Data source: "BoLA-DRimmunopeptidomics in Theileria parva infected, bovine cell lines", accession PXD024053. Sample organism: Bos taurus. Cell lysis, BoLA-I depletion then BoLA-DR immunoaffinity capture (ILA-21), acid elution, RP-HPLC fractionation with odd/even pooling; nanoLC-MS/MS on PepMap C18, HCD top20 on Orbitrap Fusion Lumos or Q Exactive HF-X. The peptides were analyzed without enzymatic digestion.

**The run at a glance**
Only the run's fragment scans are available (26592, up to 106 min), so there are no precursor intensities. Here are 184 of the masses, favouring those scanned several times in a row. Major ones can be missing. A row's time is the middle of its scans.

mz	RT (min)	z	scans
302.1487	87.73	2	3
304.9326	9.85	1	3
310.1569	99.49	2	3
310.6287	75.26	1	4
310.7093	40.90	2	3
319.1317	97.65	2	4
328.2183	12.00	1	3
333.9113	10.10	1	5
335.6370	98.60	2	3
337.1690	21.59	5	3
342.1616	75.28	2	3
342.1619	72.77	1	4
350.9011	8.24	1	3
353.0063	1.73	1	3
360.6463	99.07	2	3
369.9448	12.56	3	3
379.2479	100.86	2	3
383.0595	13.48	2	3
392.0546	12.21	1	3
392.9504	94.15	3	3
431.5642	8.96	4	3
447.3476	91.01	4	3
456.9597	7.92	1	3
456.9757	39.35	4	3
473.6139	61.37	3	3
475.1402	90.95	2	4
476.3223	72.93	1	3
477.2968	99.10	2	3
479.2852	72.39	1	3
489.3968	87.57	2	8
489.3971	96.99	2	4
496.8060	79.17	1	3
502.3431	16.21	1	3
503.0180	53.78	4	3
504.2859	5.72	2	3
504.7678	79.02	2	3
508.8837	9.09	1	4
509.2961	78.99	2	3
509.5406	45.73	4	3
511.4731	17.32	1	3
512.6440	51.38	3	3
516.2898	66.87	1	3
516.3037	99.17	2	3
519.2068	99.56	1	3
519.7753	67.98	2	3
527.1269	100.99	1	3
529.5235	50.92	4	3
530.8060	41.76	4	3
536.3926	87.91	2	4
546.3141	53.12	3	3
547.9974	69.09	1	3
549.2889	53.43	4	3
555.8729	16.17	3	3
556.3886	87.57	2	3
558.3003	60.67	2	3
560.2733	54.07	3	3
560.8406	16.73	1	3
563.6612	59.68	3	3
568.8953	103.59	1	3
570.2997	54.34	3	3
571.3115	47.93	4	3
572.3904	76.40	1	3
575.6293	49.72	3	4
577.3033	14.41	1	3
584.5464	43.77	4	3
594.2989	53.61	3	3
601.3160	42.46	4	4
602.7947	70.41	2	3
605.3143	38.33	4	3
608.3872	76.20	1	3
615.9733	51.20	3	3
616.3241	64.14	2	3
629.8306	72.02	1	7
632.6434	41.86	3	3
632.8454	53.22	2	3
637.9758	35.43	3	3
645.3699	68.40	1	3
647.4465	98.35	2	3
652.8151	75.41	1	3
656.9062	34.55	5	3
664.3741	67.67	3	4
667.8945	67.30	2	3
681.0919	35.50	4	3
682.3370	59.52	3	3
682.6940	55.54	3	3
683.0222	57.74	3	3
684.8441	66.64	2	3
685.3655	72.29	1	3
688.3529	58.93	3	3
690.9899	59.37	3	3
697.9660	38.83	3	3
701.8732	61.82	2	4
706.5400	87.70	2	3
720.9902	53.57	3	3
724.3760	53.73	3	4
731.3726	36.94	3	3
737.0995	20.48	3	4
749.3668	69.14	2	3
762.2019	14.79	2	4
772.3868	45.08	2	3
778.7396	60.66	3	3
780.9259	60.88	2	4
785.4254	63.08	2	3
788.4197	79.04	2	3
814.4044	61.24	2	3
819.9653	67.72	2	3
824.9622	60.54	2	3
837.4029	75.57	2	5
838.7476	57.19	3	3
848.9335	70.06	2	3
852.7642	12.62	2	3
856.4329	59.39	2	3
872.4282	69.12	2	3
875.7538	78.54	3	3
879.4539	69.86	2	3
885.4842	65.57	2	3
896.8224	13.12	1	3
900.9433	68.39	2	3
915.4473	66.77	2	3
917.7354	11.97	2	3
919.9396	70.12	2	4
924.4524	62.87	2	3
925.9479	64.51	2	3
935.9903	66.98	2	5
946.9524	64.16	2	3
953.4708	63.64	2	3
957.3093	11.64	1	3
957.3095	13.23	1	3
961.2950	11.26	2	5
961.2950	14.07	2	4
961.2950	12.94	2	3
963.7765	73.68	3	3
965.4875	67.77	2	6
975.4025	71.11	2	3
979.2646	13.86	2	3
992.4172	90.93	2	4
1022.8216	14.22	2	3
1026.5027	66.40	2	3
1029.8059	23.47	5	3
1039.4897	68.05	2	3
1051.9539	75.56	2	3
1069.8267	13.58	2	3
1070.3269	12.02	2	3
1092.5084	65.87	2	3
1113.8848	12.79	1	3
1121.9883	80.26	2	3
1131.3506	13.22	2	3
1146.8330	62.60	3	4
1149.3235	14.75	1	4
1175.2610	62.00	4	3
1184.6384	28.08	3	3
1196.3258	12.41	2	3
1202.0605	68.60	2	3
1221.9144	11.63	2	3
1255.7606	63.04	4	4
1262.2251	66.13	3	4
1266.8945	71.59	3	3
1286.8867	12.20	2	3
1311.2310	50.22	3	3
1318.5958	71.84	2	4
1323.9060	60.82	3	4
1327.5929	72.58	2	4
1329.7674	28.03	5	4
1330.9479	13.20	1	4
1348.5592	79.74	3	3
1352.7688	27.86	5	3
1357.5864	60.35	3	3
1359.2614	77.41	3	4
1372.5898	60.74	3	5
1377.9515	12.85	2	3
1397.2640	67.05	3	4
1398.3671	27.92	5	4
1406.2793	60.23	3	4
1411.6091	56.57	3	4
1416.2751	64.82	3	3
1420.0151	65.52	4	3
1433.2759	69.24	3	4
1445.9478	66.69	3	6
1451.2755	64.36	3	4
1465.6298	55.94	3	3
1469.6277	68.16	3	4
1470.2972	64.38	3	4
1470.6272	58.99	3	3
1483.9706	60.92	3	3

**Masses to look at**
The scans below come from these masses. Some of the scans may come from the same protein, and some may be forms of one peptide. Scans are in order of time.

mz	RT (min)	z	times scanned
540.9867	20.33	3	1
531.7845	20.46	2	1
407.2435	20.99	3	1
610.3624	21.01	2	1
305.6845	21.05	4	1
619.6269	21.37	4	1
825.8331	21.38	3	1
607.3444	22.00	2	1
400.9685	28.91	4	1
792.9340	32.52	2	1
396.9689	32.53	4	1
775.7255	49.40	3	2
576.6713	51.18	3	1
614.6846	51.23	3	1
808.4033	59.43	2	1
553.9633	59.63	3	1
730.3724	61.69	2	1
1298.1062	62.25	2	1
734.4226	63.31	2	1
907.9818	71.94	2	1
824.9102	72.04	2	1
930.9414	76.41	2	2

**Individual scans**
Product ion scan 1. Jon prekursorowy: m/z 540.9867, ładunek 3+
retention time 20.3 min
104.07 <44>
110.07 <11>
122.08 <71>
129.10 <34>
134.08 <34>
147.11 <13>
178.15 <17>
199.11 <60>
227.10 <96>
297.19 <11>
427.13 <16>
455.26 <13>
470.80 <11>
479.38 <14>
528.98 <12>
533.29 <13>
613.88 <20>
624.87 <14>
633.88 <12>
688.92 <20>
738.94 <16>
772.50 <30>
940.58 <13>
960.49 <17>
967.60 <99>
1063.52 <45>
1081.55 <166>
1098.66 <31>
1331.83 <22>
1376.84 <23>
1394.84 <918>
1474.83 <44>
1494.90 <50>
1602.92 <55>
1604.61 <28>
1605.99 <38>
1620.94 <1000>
Fragment assignments: 147.11 = y1; 772.50 = y7; 940.58 = y9; 470.80 = y9++; 1098.66 = y11; 613.88 = y12++; 1394.84 = y14; 227.10 = b2; 1474.83 = b15; 129.10 = y1-H2O; 1376.84 = y14-H2O; 688.92 = y14-H2O++; 199.11 = a2; 1620.94 = parent; 297.19 = internal-PAK; 455.26 = internal-PAKSA
ID: PEPAKSAPAPKKGSKK - probable, 90%

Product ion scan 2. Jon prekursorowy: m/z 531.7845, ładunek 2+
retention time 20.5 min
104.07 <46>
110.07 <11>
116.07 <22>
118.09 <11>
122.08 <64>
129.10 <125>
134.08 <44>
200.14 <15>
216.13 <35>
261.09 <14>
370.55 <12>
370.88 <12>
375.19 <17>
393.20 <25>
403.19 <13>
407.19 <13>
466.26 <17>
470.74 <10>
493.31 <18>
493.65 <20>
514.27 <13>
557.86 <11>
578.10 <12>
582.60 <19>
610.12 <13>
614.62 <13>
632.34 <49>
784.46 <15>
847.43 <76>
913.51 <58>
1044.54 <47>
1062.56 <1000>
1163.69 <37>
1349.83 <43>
Fragment assignments: 407.19 = y3; 632.34 = y5; 847.43 = y7; 216.13 = b2; 784.46 = b7; 913.51 = b8; 261.09 = y2-H2O; 1062.56 = parent
ID: SKSQPKKEM - probable, 85%

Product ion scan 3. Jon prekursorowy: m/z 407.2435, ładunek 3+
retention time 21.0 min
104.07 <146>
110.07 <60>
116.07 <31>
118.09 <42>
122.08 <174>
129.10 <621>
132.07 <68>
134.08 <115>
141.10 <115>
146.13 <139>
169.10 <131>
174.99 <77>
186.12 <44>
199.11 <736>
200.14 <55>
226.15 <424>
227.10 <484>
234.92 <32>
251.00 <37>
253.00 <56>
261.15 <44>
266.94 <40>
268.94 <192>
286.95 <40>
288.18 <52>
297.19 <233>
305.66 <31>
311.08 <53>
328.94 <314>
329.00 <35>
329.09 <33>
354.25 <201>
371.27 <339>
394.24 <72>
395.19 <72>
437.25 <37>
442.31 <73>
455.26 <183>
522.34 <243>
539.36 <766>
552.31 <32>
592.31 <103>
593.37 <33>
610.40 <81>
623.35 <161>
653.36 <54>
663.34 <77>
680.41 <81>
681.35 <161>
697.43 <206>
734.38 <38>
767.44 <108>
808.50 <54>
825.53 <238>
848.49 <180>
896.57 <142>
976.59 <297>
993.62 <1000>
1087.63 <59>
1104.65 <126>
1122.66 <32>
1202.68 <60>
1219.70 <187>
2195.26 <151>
Compared with scan 1, this peptide measures about 401.23 Da lighter. The peaks in common include that scan's b2. Moved by the same mass: that scan's y7 to 371.27 (y3 here), y9 to 539.36 (y5 here), y11 to 697.43 (y7 here), y14 to 993.62 (y10 here).
Fragment assignments: 146.13 = y1; 371.27 = y3; 442.31 = y4; 539.36 = y5; 610.40 = y6; 697.43 = y7; 825.53 = y8; 896.57 = y9; 993.62 = y10; 1122.66 = y11; 227.10 = b2; 395.19 = b4; 305.66 = b6++; 681.35 = b7; 129.10 = y1-NH3; 354.25 = y3-NH3; 522.34 = y5-NH3; 593.37 = y6-NH3; 297.19 = y6-NH3++; 680.41 = y7-NH3; 808.50 = y8-NH3; 976.59 = y10-NH3; 1104.65 = y11-H2O; 592.31 = b6-H2O; 663.34 = b7-H2O; 199.11 = a2; 653.36 = a7; 141.10 = internal-PA-CO; 169.10 = internal-PA; 200.14 = internal-AK; 226.15 = internal-PK; 394.24 = internal-PAPK; 455.26 = internal-PAKSA; 552.31 = internal-PAKSAP
ID: PEPAKSAPAPKK-(-0.98) - confident, 99%

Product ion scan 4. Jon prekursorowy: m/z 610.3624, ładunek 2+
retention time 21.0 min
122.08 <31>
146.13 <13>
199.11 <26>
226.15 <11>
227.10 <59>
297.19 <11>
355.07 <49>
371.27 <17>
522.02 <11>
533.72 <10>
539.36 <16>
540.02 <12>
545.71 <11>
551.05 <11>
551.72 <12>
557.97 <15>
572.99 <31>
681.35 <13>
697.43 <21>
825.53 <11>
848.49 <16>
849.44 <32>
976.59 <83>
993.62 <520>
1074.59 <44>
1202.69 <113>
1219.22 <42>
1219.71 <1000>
The same neutral mass as scan 3, in a different charge state and at about the same time. Recurring here: that scan's b2, b7, y1, y3, y5, y7, y8 and y10.
Fragment assignments: 146.13 = y1; 371.27 = y3; 539.36 = y5; 697.43 = y7; 825.53 = y8; 993.62 = y10; 227.10 = b2; 681.35 = b7; 849.44 = b9; 1074.59 = b11; 297.19 = y6-NH3++; 976.59 = y10-NH3; 199.11 = a2; 1219.71 = parent
ID: PEPAKSAPAPKK-(-0.98) - confident, 99%

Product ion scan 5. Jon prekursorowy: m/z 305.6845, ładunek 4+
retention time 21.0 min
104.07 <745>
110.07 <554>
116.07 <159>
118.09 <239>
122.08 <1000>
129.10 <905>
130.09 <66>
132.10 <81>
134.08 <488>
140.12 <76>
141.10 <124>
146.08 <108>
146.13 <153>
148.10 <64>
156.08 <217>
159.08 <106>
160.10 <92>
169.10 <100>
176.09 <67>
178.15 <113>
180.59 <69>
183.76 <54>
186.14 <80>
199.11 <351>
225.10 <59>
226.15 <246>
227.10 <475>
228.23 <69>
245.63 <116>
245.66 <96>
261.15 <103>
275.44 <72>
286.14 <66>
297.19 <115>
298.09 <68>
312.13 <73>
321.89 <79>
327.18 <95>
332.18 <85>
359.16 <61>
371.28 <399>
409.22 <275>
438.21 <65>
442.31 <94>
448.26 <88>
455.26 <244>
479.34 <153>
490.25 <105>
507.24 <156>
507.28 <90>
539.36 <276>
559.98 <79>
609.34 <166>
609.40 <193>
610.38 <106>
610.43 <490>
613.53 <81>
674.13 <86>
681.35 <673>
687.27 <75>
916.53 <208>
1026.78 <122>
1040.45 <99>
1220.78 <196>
Same neutral mass as scan 3, in a different charge state and at about the same time. The peaks in common include scan 3's b2, b7, y1, y3, y4 and y5.
Fragment assignments: 146.13 = y1; 371.28 = y3; 186.14 = y3++; 442.31 = y4; 539.36 = y5; 227.10 = b2; 681.35 = b7; 129.10 = y1-NH3; 297.19 = y6-NH3++; 332.18 = b7-H2O++; 199.11 = a2; 455.26 = internal-PAKSA
ID: PEPAKSAPAPKK-(-0.98) - probable, 90%

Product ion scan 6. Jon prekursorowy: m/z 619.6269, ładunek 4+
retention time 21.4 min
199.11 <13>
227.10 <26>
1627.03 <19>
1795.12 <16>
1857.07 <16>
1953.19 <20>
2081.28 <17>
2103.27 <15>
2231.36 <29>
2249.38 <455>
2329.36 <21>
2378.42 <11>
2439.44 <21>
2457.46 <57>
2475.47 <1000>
Against scan 1, the neutral mass is about 854.54 Da heavier. The peaks in common include scan 1's b2. Shifted by that mass: that scan's b15 to 2329.36 (b23 here), y7 to 1627.03 (y15 here), y9 to 1795.12 (y17 here), y11 to 1953.19 (y19 here), y14 to 2249.38 (y22 here).
Fragment assignments: 1627.03 = y15; 1795.12 = y17; 1953.19 = y19; 2081.28 = y20; 2249.38 = y22; 2378.42 = y23; 227.10 = b2; 2329.36 = b23; 2231.36 = y22-H2O; 199.11 = a2; 2475.47 = parent
ID: PEPAKSAPAPKKGSKKAVTKAQKK - probable, 90%

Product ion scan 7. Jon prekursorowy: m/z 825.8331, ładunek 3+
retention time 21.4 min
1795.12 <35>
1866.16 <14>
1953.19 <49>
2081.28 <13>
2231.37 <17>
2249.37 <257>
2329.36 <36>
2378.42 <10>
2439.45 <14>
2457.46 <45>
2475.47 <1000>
The same neutral mass as scan 6, at another charge and at about the same time. The peaks in common include scan 6's b23, y17, y19, y20, y22 and y23.
Fragment assignments: 1795.12 = y17; 1866.16 = y18; 1953.19 = y19; 2081.28 = y20; 2249.37 = y22; 2378.42 = y23; 2329.36 = b23; 2231.37 = y22-H2O; 2475.47 = parent
ID: PEPAKSAPAPKKGSKKAVTKAQKK - probable, 90%

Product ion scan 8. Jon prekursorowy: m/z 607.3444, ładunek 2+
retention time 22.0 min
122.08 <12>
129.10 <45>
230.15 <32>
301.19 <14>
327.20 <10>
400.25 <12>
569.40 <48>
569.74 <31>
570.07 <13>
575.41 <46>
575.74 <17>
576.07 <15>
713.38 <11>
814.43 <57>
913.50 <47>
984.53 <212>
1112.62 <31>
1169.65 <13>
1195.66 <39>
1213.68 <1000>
Fragment assignments: 713.38 = y6; 814.43 = y7; 913.50 = y8; 984.53 = y9; 1112.62 = y10; 230.15 = b2; 301.19 = b3; 400.25 = b4; 129.10 = y1-H2O; 1213.68 = parent
ID: TKAVTKYTSSK - confident, 99%

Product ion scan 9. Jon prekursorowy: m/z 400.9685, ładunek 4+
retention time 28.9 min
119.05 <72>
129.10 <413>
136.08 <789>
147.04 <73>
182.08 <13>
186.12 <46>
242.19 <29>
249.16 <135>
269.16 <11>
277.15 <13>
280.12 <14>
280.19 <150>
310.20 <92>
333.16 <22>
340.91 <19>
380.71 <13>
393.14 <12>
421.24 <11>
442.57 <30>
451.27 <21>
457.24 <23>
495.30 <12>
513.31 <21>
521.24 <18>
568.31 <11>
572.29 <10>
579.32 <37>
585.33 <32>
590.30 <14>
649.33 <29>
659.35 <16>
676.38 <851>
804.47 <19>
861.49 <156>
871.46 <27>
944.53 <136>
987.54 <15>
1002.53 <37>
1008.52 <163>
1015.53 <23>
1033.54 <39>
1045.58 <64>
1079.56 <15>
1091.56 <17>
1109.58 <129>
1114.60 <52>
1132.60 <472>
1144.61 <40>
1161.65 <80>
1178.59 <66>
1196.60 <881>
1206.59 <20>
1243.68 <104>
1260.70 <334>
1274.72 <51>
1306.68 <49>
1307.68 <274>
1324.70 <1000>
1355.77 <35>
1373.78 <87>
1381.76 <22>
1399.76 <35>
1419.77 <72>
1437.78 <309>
Fragment assignments: 182.08 = y1; 451.27 = y3; 579.32 = y4; 676.38 = y5; 804.47 = y6; 861.49 = y7; 1008.52 = y8; 1109.58 = y9; 1196.60 = y10; 1324.70 = y11; 1437.78 = y12; 277.15 = b2; 1419.77 = b12; 659.35 = y5-NH3; 944.53 = y8-CH4SO; 1045.58 = y9-CH4SO; 1091.56 = y9-H2O; 1132.60 = y10-CH4SO; 1178.59 = y10-H2O; 1260.70 = y11-CH4SO; 1307.68 = y11-NH3; 1373.78 = y12-CH4SO; 1355.77 = b12-CH4SO; 249.16 = a2; 186.12 = internal-GK; 242.19 = internal-IK; 333.16 = internal-M(+15.99)GK; 393.14 = internal-STM(+15.99)G; 495.30 = internal-PQRL; 136.08 = immonium Y
ID: YIKSTM(+15.99)GKPQRLY - confident, 99%

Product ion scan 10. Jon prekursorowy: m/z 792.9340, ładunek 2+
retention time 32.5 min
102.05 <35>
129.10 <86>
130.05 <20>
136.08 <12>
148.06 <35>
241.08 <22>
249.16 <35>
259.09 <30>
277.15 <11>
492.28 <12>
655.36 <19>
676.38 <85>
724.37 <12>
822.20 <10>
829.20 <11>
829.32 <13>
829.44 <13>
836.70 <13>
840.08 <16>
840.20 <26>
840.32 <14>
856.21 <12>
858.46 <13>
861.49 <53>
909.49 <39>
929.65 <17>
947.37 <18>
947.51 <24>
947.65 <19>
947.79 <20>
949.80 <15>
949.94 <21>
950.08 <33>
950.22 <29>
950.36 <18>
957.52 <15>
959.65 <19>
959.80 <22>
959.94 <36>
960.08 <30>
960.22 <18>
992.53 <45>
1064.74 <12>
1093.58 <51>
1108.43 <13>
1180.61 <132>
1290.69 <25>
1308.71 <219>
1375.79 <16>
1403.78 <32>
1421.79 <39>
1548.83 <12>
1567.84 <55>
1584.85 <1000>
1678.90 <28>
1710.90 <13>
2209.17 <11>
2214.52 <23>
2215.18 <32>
Relative to scan 9, the neutral mass is about 15.99 Da lighter. Shared peaks include that scan's b2, y5 and y7. Moved by the same mass: scan 9's b12 to 1403.78, y8 to 992.53, y9 to 1093.58, y10 to 1180.61, y11 to 1308.71.
Fragment assignments: 676.38 = y5; 861.49 = y7; 992.53 = y8; 1093.58 = y9; 1180.61 = y10; 1308.71 = y11; 1421.79 = y12; 277.15 = b2; 492.28 = b4; 724.37 = b6; 909.49 = b8; 1290.69 = b11; 1403.78 = b12; 249.16 = a2; 1375.79 = a12; 1584.85 = parent; 136.08 = immonium Y
ID: YIKSTMGKPQRLY - confident, 99%

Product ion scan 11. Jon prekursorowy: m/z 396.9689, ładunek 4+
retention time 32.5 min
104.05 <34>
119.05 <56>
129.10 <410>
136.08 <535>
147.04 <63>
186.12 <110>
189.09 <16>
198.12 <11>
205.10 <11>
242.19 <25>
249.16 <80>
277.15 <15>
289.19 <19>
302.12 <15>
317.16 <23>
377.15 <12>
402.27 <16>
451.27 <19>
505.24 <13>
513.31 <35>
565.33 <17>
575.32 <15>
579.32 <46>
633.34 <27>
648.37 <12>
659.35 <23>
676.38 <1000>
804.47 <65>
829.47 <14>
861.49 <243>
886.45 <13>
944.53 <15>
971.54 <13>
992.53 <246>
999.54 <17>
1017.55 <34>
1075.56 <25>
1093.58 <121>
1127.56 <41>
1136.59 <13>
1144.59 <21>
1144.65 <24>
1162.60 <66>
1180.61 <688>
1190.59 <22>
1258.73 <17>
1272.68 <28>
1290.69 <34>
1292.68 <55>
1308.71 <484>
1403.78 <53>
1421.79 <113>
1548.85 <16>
Same neutral mass as scan 10, in a different charge state and at about the same time. The peaks in common include that scan's b12, y5, y7, y8, y9, y10, y11 and y12.
Fragment assignments: 451.27 = y3; 579.32 = y4; 676.38 = y5; 804.47 = y6; 861.49 = y7; 992.53 = y8; 1093.58 = y9; 1180.61 = y10; 1308.71 = y11; 1421.79 = y12; 277.15 = b2; 1290.69 = b11; 1403.78 = b12; 659.35 = y5-NH3; 1075.56 = y9-H2O; 1162.60 = y10-H2O; 575.32 = b5-H2O; 1272.68 = b11-H2O; 249.16 = a2; 186.12 = internal-GK; 189.09 = internal-ST; 242.19 = internal-IK; 317.16 = internal-MGK; 377.15 = internal-STMG; 104.05 = immonium M; 136.08 = immonium Y
ID: YIKSTMGKPQRLY - confident, 99%

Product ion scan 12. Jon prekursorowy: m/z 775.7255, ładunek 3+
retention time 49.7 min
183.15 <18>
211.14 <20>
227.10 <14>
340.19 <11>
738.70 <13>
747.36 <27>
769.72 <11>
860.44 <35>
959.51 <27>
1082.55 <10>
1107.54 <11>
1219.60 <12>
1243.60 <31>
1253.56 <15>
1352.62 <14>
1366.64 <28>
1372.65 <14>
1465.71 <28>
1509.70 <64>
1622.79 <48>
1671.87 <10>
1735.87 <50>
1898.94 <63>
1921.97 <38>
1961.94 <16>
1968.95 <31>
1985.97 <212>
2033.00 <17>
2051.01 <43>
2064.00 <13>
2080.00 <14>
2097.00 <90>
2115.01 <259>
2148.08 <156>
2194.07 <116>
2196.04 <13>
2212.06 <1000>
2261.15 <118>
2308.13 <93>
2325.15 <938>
Fragment assignments: no ion series assigned
ID: none found
Several fragments fit a peptide of similar m/z: LPQSYLIHEHM(+15.99)VITDRIEN [z=3] - 211.14 = b2; 747.36 = y6; 860.44 = y7; 959.51 = y8; 1372.65 = y11; 1509.70 = y12; 1622.79 = y13; 1735.87 = y14; 1898.94 = y15; 1985.97 = y16

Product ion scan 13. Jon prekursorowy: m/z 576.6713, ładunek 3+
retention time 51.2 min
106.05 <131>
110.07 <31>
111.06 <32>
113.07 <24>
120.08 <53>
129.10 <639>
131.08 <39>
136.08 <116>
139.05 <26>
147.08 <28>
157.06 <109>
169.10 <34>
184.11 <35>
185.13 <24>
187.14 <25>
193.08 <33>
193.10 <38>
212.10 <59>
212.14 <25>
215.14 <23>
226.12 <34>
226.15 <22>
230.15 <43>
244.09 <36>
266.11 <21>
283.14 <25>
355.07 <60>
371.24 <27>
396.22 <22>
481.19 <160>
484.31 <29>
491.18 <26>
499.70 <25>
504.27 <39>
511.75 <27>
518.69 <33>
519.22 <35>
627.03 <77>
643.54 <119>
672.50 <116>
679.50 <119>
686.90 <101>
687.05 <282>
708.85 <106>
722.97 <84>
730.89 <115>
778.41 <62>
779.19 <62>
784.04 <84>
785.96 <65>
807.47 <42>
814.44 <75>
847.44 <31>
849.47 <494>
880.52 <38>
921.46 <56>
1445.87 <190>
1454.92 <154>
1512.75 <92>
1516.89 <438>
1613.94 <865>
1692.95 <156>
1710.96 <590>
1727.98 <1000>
Fragment assignments: 849.47 = y8; 1516.89 = y14; 1613.94 = y15; 807.47 = y15++; 212.10 = b2; 283.14 = b3; 396.22 = b4; 266.11 = b3-NH3; 184.11 = a2; 1727.98 = parent; 484.31 = internal-LEKL; 110.07 = immonium H
ID: NPALEKLLPHIRGNVG - possible, 45%

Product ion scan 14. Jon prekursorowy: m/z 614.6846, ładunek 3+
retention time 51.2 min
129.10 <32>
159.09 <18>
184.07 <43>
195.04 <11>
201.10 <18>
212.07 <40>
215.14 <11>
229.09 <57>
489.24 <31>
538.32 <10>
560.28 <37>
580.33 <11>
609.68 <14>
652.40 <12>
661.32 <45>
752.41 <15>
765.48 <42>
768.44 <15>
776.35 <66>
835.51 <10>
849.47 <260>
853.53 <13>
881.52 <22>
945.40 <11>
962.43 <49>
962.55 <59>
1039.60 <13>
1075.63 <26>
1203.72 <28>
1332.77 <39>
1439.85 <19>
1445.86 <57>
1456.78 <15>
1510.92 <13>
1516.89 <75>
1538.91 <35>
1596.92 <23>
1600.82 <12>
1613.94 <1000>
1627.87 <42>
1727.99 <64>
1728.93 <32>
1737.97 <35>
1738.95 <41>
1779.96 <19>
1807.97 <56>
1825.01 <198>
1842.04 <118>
Fragment assignments: 752.41 = y7; 849.47 = y8; 962.55 = y9; 1075.63 = y10; 538.32 = y10++; 1203.72 = y11; 1332.77 = y12; 1445.86 = y13; 1516.89 = y14; 1613.94 = y15; 1727.99 = y16; 229.09 = b2; 1596.92 = y15-NH3; 212.07 = b2-NH3; 768.44 = b14-H2O++; 201.10 = a2; 1842.04 = parent; 652.40 = internal-PALEKL
ID: NNPALEKLLPHIRGNVG - confident, 99%
Likely also present: ELHKFLIWDTAGQER [z=3] - 489.24 = y4; 560.28 = y5; 661.32 = y6; 776.35 = y7; 881.52 = b7; 962.43 = y8; 1600.82 = y13

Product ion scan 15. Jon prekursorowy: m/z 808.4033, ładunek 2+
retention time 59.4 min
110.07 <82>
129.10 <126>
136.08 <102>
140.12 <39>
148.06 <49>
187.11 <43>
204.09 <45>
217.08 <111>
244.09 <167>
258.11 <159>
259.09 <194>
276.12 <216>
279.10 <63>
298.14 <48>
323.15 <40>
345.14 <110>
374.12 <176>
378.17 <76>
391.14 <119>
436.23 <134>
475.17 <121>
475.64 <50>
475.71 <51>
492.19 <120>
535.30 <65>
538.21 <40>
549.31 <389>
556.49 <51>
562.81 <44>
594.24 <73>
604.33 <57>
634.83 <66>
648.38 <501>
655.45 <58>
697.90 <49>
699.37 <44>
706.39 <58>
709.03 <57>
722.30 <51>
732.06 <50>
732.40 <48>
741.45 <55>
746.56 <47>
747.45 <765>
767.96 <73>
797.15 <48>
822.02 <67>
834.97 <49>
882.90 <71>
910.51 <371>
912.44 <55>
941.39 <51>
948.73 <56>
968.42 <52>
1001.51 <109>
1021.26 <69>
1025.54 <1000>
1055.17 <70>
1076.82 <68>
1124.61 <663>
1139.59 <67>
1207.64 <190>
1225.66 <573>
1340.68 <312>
Fragment assignments: 148.06 = y1; 276.12 = y2; 391.14 = y3; 492.19 = y4; 968.42 = y8; 323.15 = b4; 436.23 = b5; 549.31 = b6; 648.38 = b7; 747.45 = b8; 910.51 = b9; 1025.54 = b10; 1124.61 = b11; 562.81 = b11++; 1225.66 = b12; 1340.68 = b13; 258.11 = y2-H2O; 259.09 = y2-NH3; 374.12 = y3-NH3; 475.17 = y4-NH3; 1207.64 = b12-H2O; 604.33 = b12-H2O++; 217.08 = internal-TD; 244.09 = internal-DQ; 279.10 = internal-YD; 345.14 = internal-TDQ; 378.17 = internal-VYD; 110.07 = immonium H; 136.08 = immonium Y
ID: GAHGIIVVYDVTDQE - confident, 99%

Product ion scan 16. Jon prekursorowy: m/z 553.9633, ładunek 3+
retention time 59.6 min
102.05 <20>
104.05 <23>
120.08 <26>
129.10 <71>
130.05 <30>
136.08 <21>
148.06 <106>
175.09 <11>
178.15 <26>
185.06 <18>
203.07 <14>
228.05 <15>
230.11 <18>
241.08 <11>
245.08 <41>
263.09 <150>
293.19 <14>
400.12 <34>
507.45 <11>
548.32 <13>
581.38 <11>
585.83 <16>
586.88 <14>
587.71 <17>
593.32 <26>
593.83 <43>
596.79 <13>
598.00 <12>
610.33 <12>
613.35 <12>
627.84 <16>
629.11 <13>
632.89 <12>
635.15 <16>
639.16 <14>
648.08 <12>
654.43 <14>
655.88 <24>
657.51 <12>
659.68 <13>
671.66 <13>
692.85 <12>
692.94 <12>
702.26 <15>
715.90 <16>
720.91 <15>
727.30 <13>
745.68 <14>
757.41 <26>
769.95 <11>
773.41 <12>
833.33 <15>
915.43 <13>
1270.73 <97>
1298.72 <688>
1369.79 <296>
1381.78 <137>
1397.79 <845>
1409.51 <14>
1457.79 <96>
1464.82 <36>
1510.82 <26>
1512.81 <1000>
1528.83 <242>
Fragment assignments: 148.06 = y1; 263.09 = y2; 1457.79 = y12; 1528.83 = y13; 593.32 = b10++; 1298.72 = b11; 1397.79 = b12; 1512.81 = b13; 130.05 = y1-H2O; 245.08 = y2-H2O; 655.88 = y11-H2O++; 1510.82 = y13-H2O; 175.09 = a2; 1270.73 = a11; 1369.79 = a12; 102.05 = immonium E; 104.05 = immonium M
ID: MAEEIRRLSVLVDE - probable, 90%

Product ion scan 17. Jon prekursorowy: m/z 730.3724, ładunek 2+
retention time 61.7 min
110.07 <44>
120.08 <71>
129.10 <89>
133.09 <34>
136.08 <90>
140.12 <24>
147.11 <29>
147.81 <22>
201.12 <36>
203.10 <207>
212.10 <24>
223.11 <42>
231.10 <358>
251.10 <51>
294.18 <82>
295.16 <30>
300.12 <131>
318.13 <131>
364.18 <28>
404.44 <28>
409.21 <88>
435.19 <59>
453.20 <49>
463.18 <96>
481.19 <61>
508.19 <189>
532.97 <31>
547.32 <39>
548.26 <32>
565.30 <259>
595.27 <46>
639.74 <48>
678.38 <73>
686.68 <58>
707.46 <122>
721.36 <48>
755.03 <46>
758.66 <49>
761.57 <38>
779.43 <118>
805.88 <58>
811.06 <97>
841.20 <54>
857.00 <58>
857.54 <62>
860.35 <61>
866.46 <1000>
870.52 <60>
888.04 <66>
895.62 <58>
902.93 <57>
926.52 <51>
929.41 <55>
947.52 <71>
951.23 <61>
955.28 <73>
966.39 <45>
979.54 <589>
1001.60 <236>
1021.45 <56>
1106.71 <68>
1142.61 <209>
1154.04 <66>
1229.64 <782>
Fragment assignments: 147.11 = y1; 294.18 = y2; 409.21 = y3; 565.30 = y5; 678.38 = y6; 779.43 = y7; 866.46 = y8; 979.54 = y9; 1142.61 = y10; 1229.64 = y11; 231.10 = b2; 318.13 = b3; 481.19 = b4; 129.10 = y1-H2O; 300.12 = b3-H2O; 463.18 = b4-H2O; 203.10 = a2; 453.20 = a4; 721.36 = parent-H2O++; 201.12 = internal-IS; 223.11 = internal-SY-CO; 251.10 = internal-SY; 120.08 = immonium F; 136.08 = immonium Y
ID: TESYISTIGVDFK - confident, 99%

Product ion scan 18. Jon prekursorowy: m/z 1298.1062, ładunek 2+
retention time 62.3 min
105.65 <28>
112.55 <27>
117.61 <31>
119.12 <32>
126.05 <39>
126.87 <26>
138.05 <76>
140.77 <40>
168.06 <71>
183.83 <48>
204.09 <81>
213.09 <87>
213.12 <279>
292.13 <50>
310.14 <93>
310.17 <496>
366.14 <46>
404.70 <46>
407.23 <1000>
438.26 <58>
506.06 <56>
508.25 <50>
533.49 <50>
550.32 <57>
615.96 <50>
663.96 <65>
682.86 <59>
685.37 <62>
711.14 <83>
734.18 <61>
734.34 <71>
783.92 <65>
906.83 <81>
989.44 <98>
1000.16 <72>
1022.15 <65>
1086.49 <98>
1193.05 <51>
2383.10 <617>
Fragment assignments: 213.12 = y2; 310.17 = y3; 407.23 = y4; 734.34 = y7; 213.09 = b2; 310.14 = b3; 292.13 = b3-H2O
ID: DPPPPYTAYKYPDIDQPDDPPPP - probable, 90%

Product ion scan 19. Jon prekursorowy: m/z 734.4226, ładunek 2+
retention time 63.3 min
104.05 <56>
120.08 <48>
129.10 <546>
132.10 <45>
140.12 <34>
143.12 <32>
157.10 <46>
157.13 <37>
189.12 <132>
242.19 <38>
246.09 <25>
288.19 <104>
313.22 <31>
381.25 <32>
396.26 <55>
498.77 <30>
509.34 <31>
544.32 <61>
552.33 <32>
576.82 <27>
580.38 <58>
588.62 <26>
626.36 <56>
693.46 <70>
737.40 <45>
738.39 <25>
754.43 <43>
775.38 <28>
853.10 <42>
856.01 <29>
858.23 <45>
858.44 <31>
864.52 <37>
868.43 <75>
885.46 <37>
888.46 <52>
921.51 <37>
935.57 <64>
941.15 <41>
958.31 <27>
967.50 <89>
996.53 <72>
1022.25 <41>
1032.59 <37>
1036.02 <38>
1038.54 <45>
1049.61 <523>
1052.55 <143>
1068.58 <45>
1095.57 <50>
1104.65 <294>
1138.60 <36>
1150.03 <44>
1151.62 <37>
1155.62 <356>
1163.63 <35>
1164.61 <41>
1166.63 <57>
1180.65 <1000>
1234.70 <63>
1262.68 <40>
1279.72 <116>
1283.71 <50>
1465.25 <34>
Fragment assignments: 132.10 = y1; 189.12 = y2; 288.19 = y3; 775.38 = y8; 888.46 = y9; 1155.62 = y12; 1283.71 = y13; 313.22 = b3; 580.38 = b6; 693.46 = b7; 864.52 = b9; 935.57 = b10; 1049.61 = b11; 1180.65 = b12; 1279.72 = b13; 1138.60 = y12-NH3; 1032.59 = b11-NH3; 1163.63 = b12-NH3; 1262.68 = b13-NH3; 157.13 = a2; 129.10 = internal-VG-CO; 157.10 = internal-VG; 242.19 = internal-LK; 246.09 = internal-NM; 381.25 = internal-PGLI; 396.26 = internal-LKPG; 104.05 = immonium M
ID: ALKPGLIGNANMVGL - confident, 99%

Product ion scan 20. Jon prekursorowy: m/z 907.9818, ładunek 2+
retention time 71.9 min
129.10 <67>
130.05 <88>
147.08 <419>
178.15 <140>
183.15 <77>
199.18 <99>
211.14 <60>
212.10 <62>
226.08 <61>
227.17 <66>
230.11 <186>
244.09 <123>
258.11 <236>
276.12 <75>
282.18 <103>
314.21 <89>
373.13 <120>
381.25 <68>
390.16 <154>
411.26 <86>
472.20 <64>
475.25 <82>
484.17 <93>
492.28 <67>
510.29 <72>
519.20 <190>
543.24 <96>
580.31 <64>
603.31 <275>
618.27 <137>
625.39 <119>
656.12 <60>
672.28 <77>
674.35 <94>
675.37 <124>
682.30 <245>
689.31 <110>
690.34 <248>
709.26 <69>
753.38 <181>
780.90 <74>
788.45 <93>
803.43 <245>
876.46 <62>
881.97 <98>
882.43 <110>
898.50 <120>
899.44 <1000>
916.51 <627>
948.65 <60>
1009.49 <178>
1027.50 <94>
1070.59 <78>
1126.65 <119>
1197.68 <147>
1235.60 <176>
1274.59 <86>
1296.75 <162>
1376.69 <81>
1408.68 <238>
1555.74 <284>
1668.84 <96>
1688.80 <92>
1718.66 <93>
Fragment assignments: 147.08 = y1; 276.12 = y2; 390.16 = y3; 519.20 = y4; 618.27 = y5; 689.31 = y6; 899.44 = y8; 1027.50 = y9; 227.17 = b2; 314.21 = b3; 411.26 = b4; 625.39 = b6; 788.45 = b7; 916.51 = b8; 1126.65 = b10; 1197.68 = b11; 1296.75 = b12; 130.05 = y1-NH3; 258.11 = y2-H2O; 373.13 = y3-NH3; 672.28 = y6-NH3; 1009.49 = y9-H2O; 1274.59 = y11-NH3; 898.50 = b8-H2O; 199.18 = a2; 183.15 = internal-PI-CO; 211.14 = internal-PI; 226.08 = internal-EN-H2O; 244.09 = internal-EN; 282.18 = internal-PIA; 381.25 = internal-PIAV; 472.20 = internal-VENE; 475.25 = internal-PITY; 510.29 = internal-PIAVE; 603.31 = internal-PITYQ
ID: IISPITYQPIAVENEQ - confident, 99%

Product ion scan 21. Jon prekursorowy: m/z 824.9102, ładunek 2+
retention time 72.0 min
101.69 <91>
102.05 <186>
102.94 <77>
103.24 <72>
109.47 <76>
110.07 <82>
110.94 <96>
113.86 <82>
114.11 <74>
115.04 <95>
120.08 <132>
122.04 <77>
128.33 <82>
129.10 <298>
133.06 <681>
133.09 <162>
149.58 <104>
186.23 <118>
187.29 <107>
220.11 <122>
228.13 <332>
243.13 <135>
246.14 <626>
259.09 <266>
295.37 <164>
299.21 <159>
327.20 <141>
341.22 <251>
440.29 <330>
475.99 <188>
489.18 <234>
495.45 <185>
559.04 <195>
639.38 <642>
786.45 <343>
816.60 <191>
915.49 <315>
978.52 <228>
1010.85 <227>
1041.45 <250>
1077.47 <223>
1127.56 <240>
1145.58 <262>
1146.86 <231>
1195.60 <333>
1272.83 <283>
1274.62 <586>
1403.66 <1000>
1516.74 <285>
Fragment assignments: 133.06 = y1; 246.14 = y2; 228.13 = b3; 327.20 = b4; 440.29 = b5; 639.38 = b7; 786.45 = b8; 915.49 = b9; 1145.58 = b11; 1274.62 = b12; 1403.66 = b13; 1516.74 = b14; 1127.56 = b11-H2O; 129.10 = a2; 299.21 = a4; 243.13 = internal-EL; 259.09 = internal-EE; 341.22 = internal-GAVL; 489.18 = internal-ETEE; 102.05 = immonium E; 120.08 = immonium F
ID: VGAVLAQFETEEELN - confident, 99%

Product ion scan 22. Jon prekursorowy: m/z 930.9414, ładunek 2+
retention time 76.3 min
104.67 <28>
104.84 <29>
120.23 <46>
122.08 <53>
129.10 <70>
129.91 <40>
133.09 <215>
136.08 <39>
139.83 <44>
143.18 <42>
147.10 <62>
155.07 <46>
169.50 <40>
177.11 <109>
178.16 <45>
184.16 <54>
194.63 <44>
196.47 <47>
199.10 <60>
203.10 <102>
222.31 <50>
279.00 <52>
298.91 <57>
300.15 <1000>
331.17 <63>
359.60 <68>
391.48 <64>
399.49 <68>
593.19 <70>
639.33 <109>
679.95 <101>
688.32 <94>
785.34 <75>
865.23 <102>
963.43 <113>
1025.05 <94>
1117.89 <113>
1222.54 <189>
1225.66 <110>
Fragment assignments: 203.10 = y2; 300.15 = y3; 639.33 = y6; 963.43 = b8; 1222.54 = b11; 688.32 = b6-H2O; 136.08 = immonium Y
ID: NVYESIQEMGAPLEPPS - probable, 90%

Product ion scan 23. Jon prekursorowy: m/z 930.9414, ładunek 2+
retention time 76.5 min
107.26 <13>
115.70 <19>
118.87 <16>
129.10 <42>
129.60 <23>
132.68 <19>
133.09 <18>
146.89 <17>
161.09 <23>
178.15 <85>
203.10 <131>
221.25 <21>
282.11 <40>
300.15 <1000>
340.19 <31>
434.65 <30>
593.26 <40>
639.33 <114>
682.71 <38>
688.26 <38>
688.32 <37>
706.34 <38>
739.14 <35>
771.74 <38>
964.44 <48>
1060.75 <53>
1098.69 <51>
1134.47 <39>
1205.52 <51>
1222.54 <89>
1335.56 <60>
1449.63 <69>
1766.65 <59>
Same precursor as scan 22 and at about the same time. Recurring here: scan 22's b11, y2, y3 and y6.
Fragment assignments: 203.10 = y2; 300.15 = y3; 639.33 = y6; 593.26 = b5; 706.34 = b6; 1222.54 = b11; 1134.47 = b10-NH3; 340.19 = internal-PLE
ID: NVYESIQEMGAPLEPPS - probable, 90%

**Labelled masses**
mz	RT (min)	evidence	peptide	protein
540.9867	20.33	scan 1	PEPAKSAPAPKKGSKK	Histone H2B type 1 (P62808) (or a close relative)
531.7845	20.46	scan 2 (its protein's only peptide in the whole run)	SKSQPKKEM	SRSF10 (rests on one peptide)
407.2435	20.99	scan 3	PEPAKSAPAPKK-(-0.98)	Histone H2B type 1 (P62808) (or a close relative)
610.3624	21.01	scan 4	PEPAKSAPAPKK-(-0.98)	Histone H2B type 1 (P62808) (or a close relative)
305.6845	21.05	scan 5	PEPAKSAPAPKK-(-0.98)	Histone H2B type 1 (P62808) (or a close relative)
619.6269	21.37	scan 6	PEPAKSAPAPKKGSKKAVTKAQKK	Histone H2B type 1 (P62808)
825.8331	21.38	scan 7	PEPAKSAPAPKKGSKKAVTKAQKK	Histone H2B type 1 (P62808)
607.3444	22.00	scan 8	TKAVTKYTSSK	Histone H2B type 1 (P62808) (or a close relative)
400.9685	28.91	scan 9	YIKSTM(+15.99)GKPQRLY	RPL10A
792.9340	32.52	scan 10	YIKSTMGKPQRLY	RPL10A
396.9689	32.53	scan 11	YIKSTMGKPQRLY	RPL10A
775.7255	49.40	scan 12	unlabelled	-
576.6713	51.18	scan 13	NPALEKLLPHIRGNVG (only a guess)	RPLP0, if the peptide is right
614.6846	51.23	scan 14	NNPALEKLLPHIRGNVG	RPLP0
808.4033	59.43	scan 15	GAHGIIVVYDVTDQE	RAB1B
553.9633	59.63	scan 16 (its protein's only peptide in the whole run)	MAEEIRRLSVLVDE	MFN2 (rests on one peptide)
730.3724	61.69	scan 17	TESYISTIGVDFK	RAB1B
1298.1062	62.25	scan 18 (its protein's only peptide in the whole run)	DPPPPYTAYKYPDIDQPDDPPPP	DGCR2 (rests on one peptide)
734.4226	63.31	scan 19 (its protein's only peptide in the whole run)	ALKPGLIGNANMVGL	PRPF3 (rests on one peptide)
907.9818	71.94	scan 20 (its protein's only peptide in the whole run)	IISPITYQPIAVENEQ	IFNGR1 (rests on one peptide)
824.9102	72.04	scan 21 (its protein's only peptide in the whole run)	VGAVLAQFETEEELN	C-type lectin domain-containing protein (A0AAA9SLE6) (rests on one peptide)
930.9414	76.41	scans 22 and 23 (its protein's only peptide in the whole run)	NVYESIQEMGAPLEPPS	Lck interacting transmembrane adaptor 1 (E1BIH3) (rests on one peptide)

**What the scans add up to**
- Scans 1, 3, 4, 5, 6, 7 and 8: 4 peptides of Histone H2B type 1 (P62808). These scans cover residues 2-25 and 116-126 of its 126 residues. 3 of the peptides could also come from a close relative.
- Scans 15 and 17: 2 peptides of Ras-related protein Rab-1B (RAB1B, Q2HJH2). These scans cover residues 34-46 and 80-94 of its 201 residues.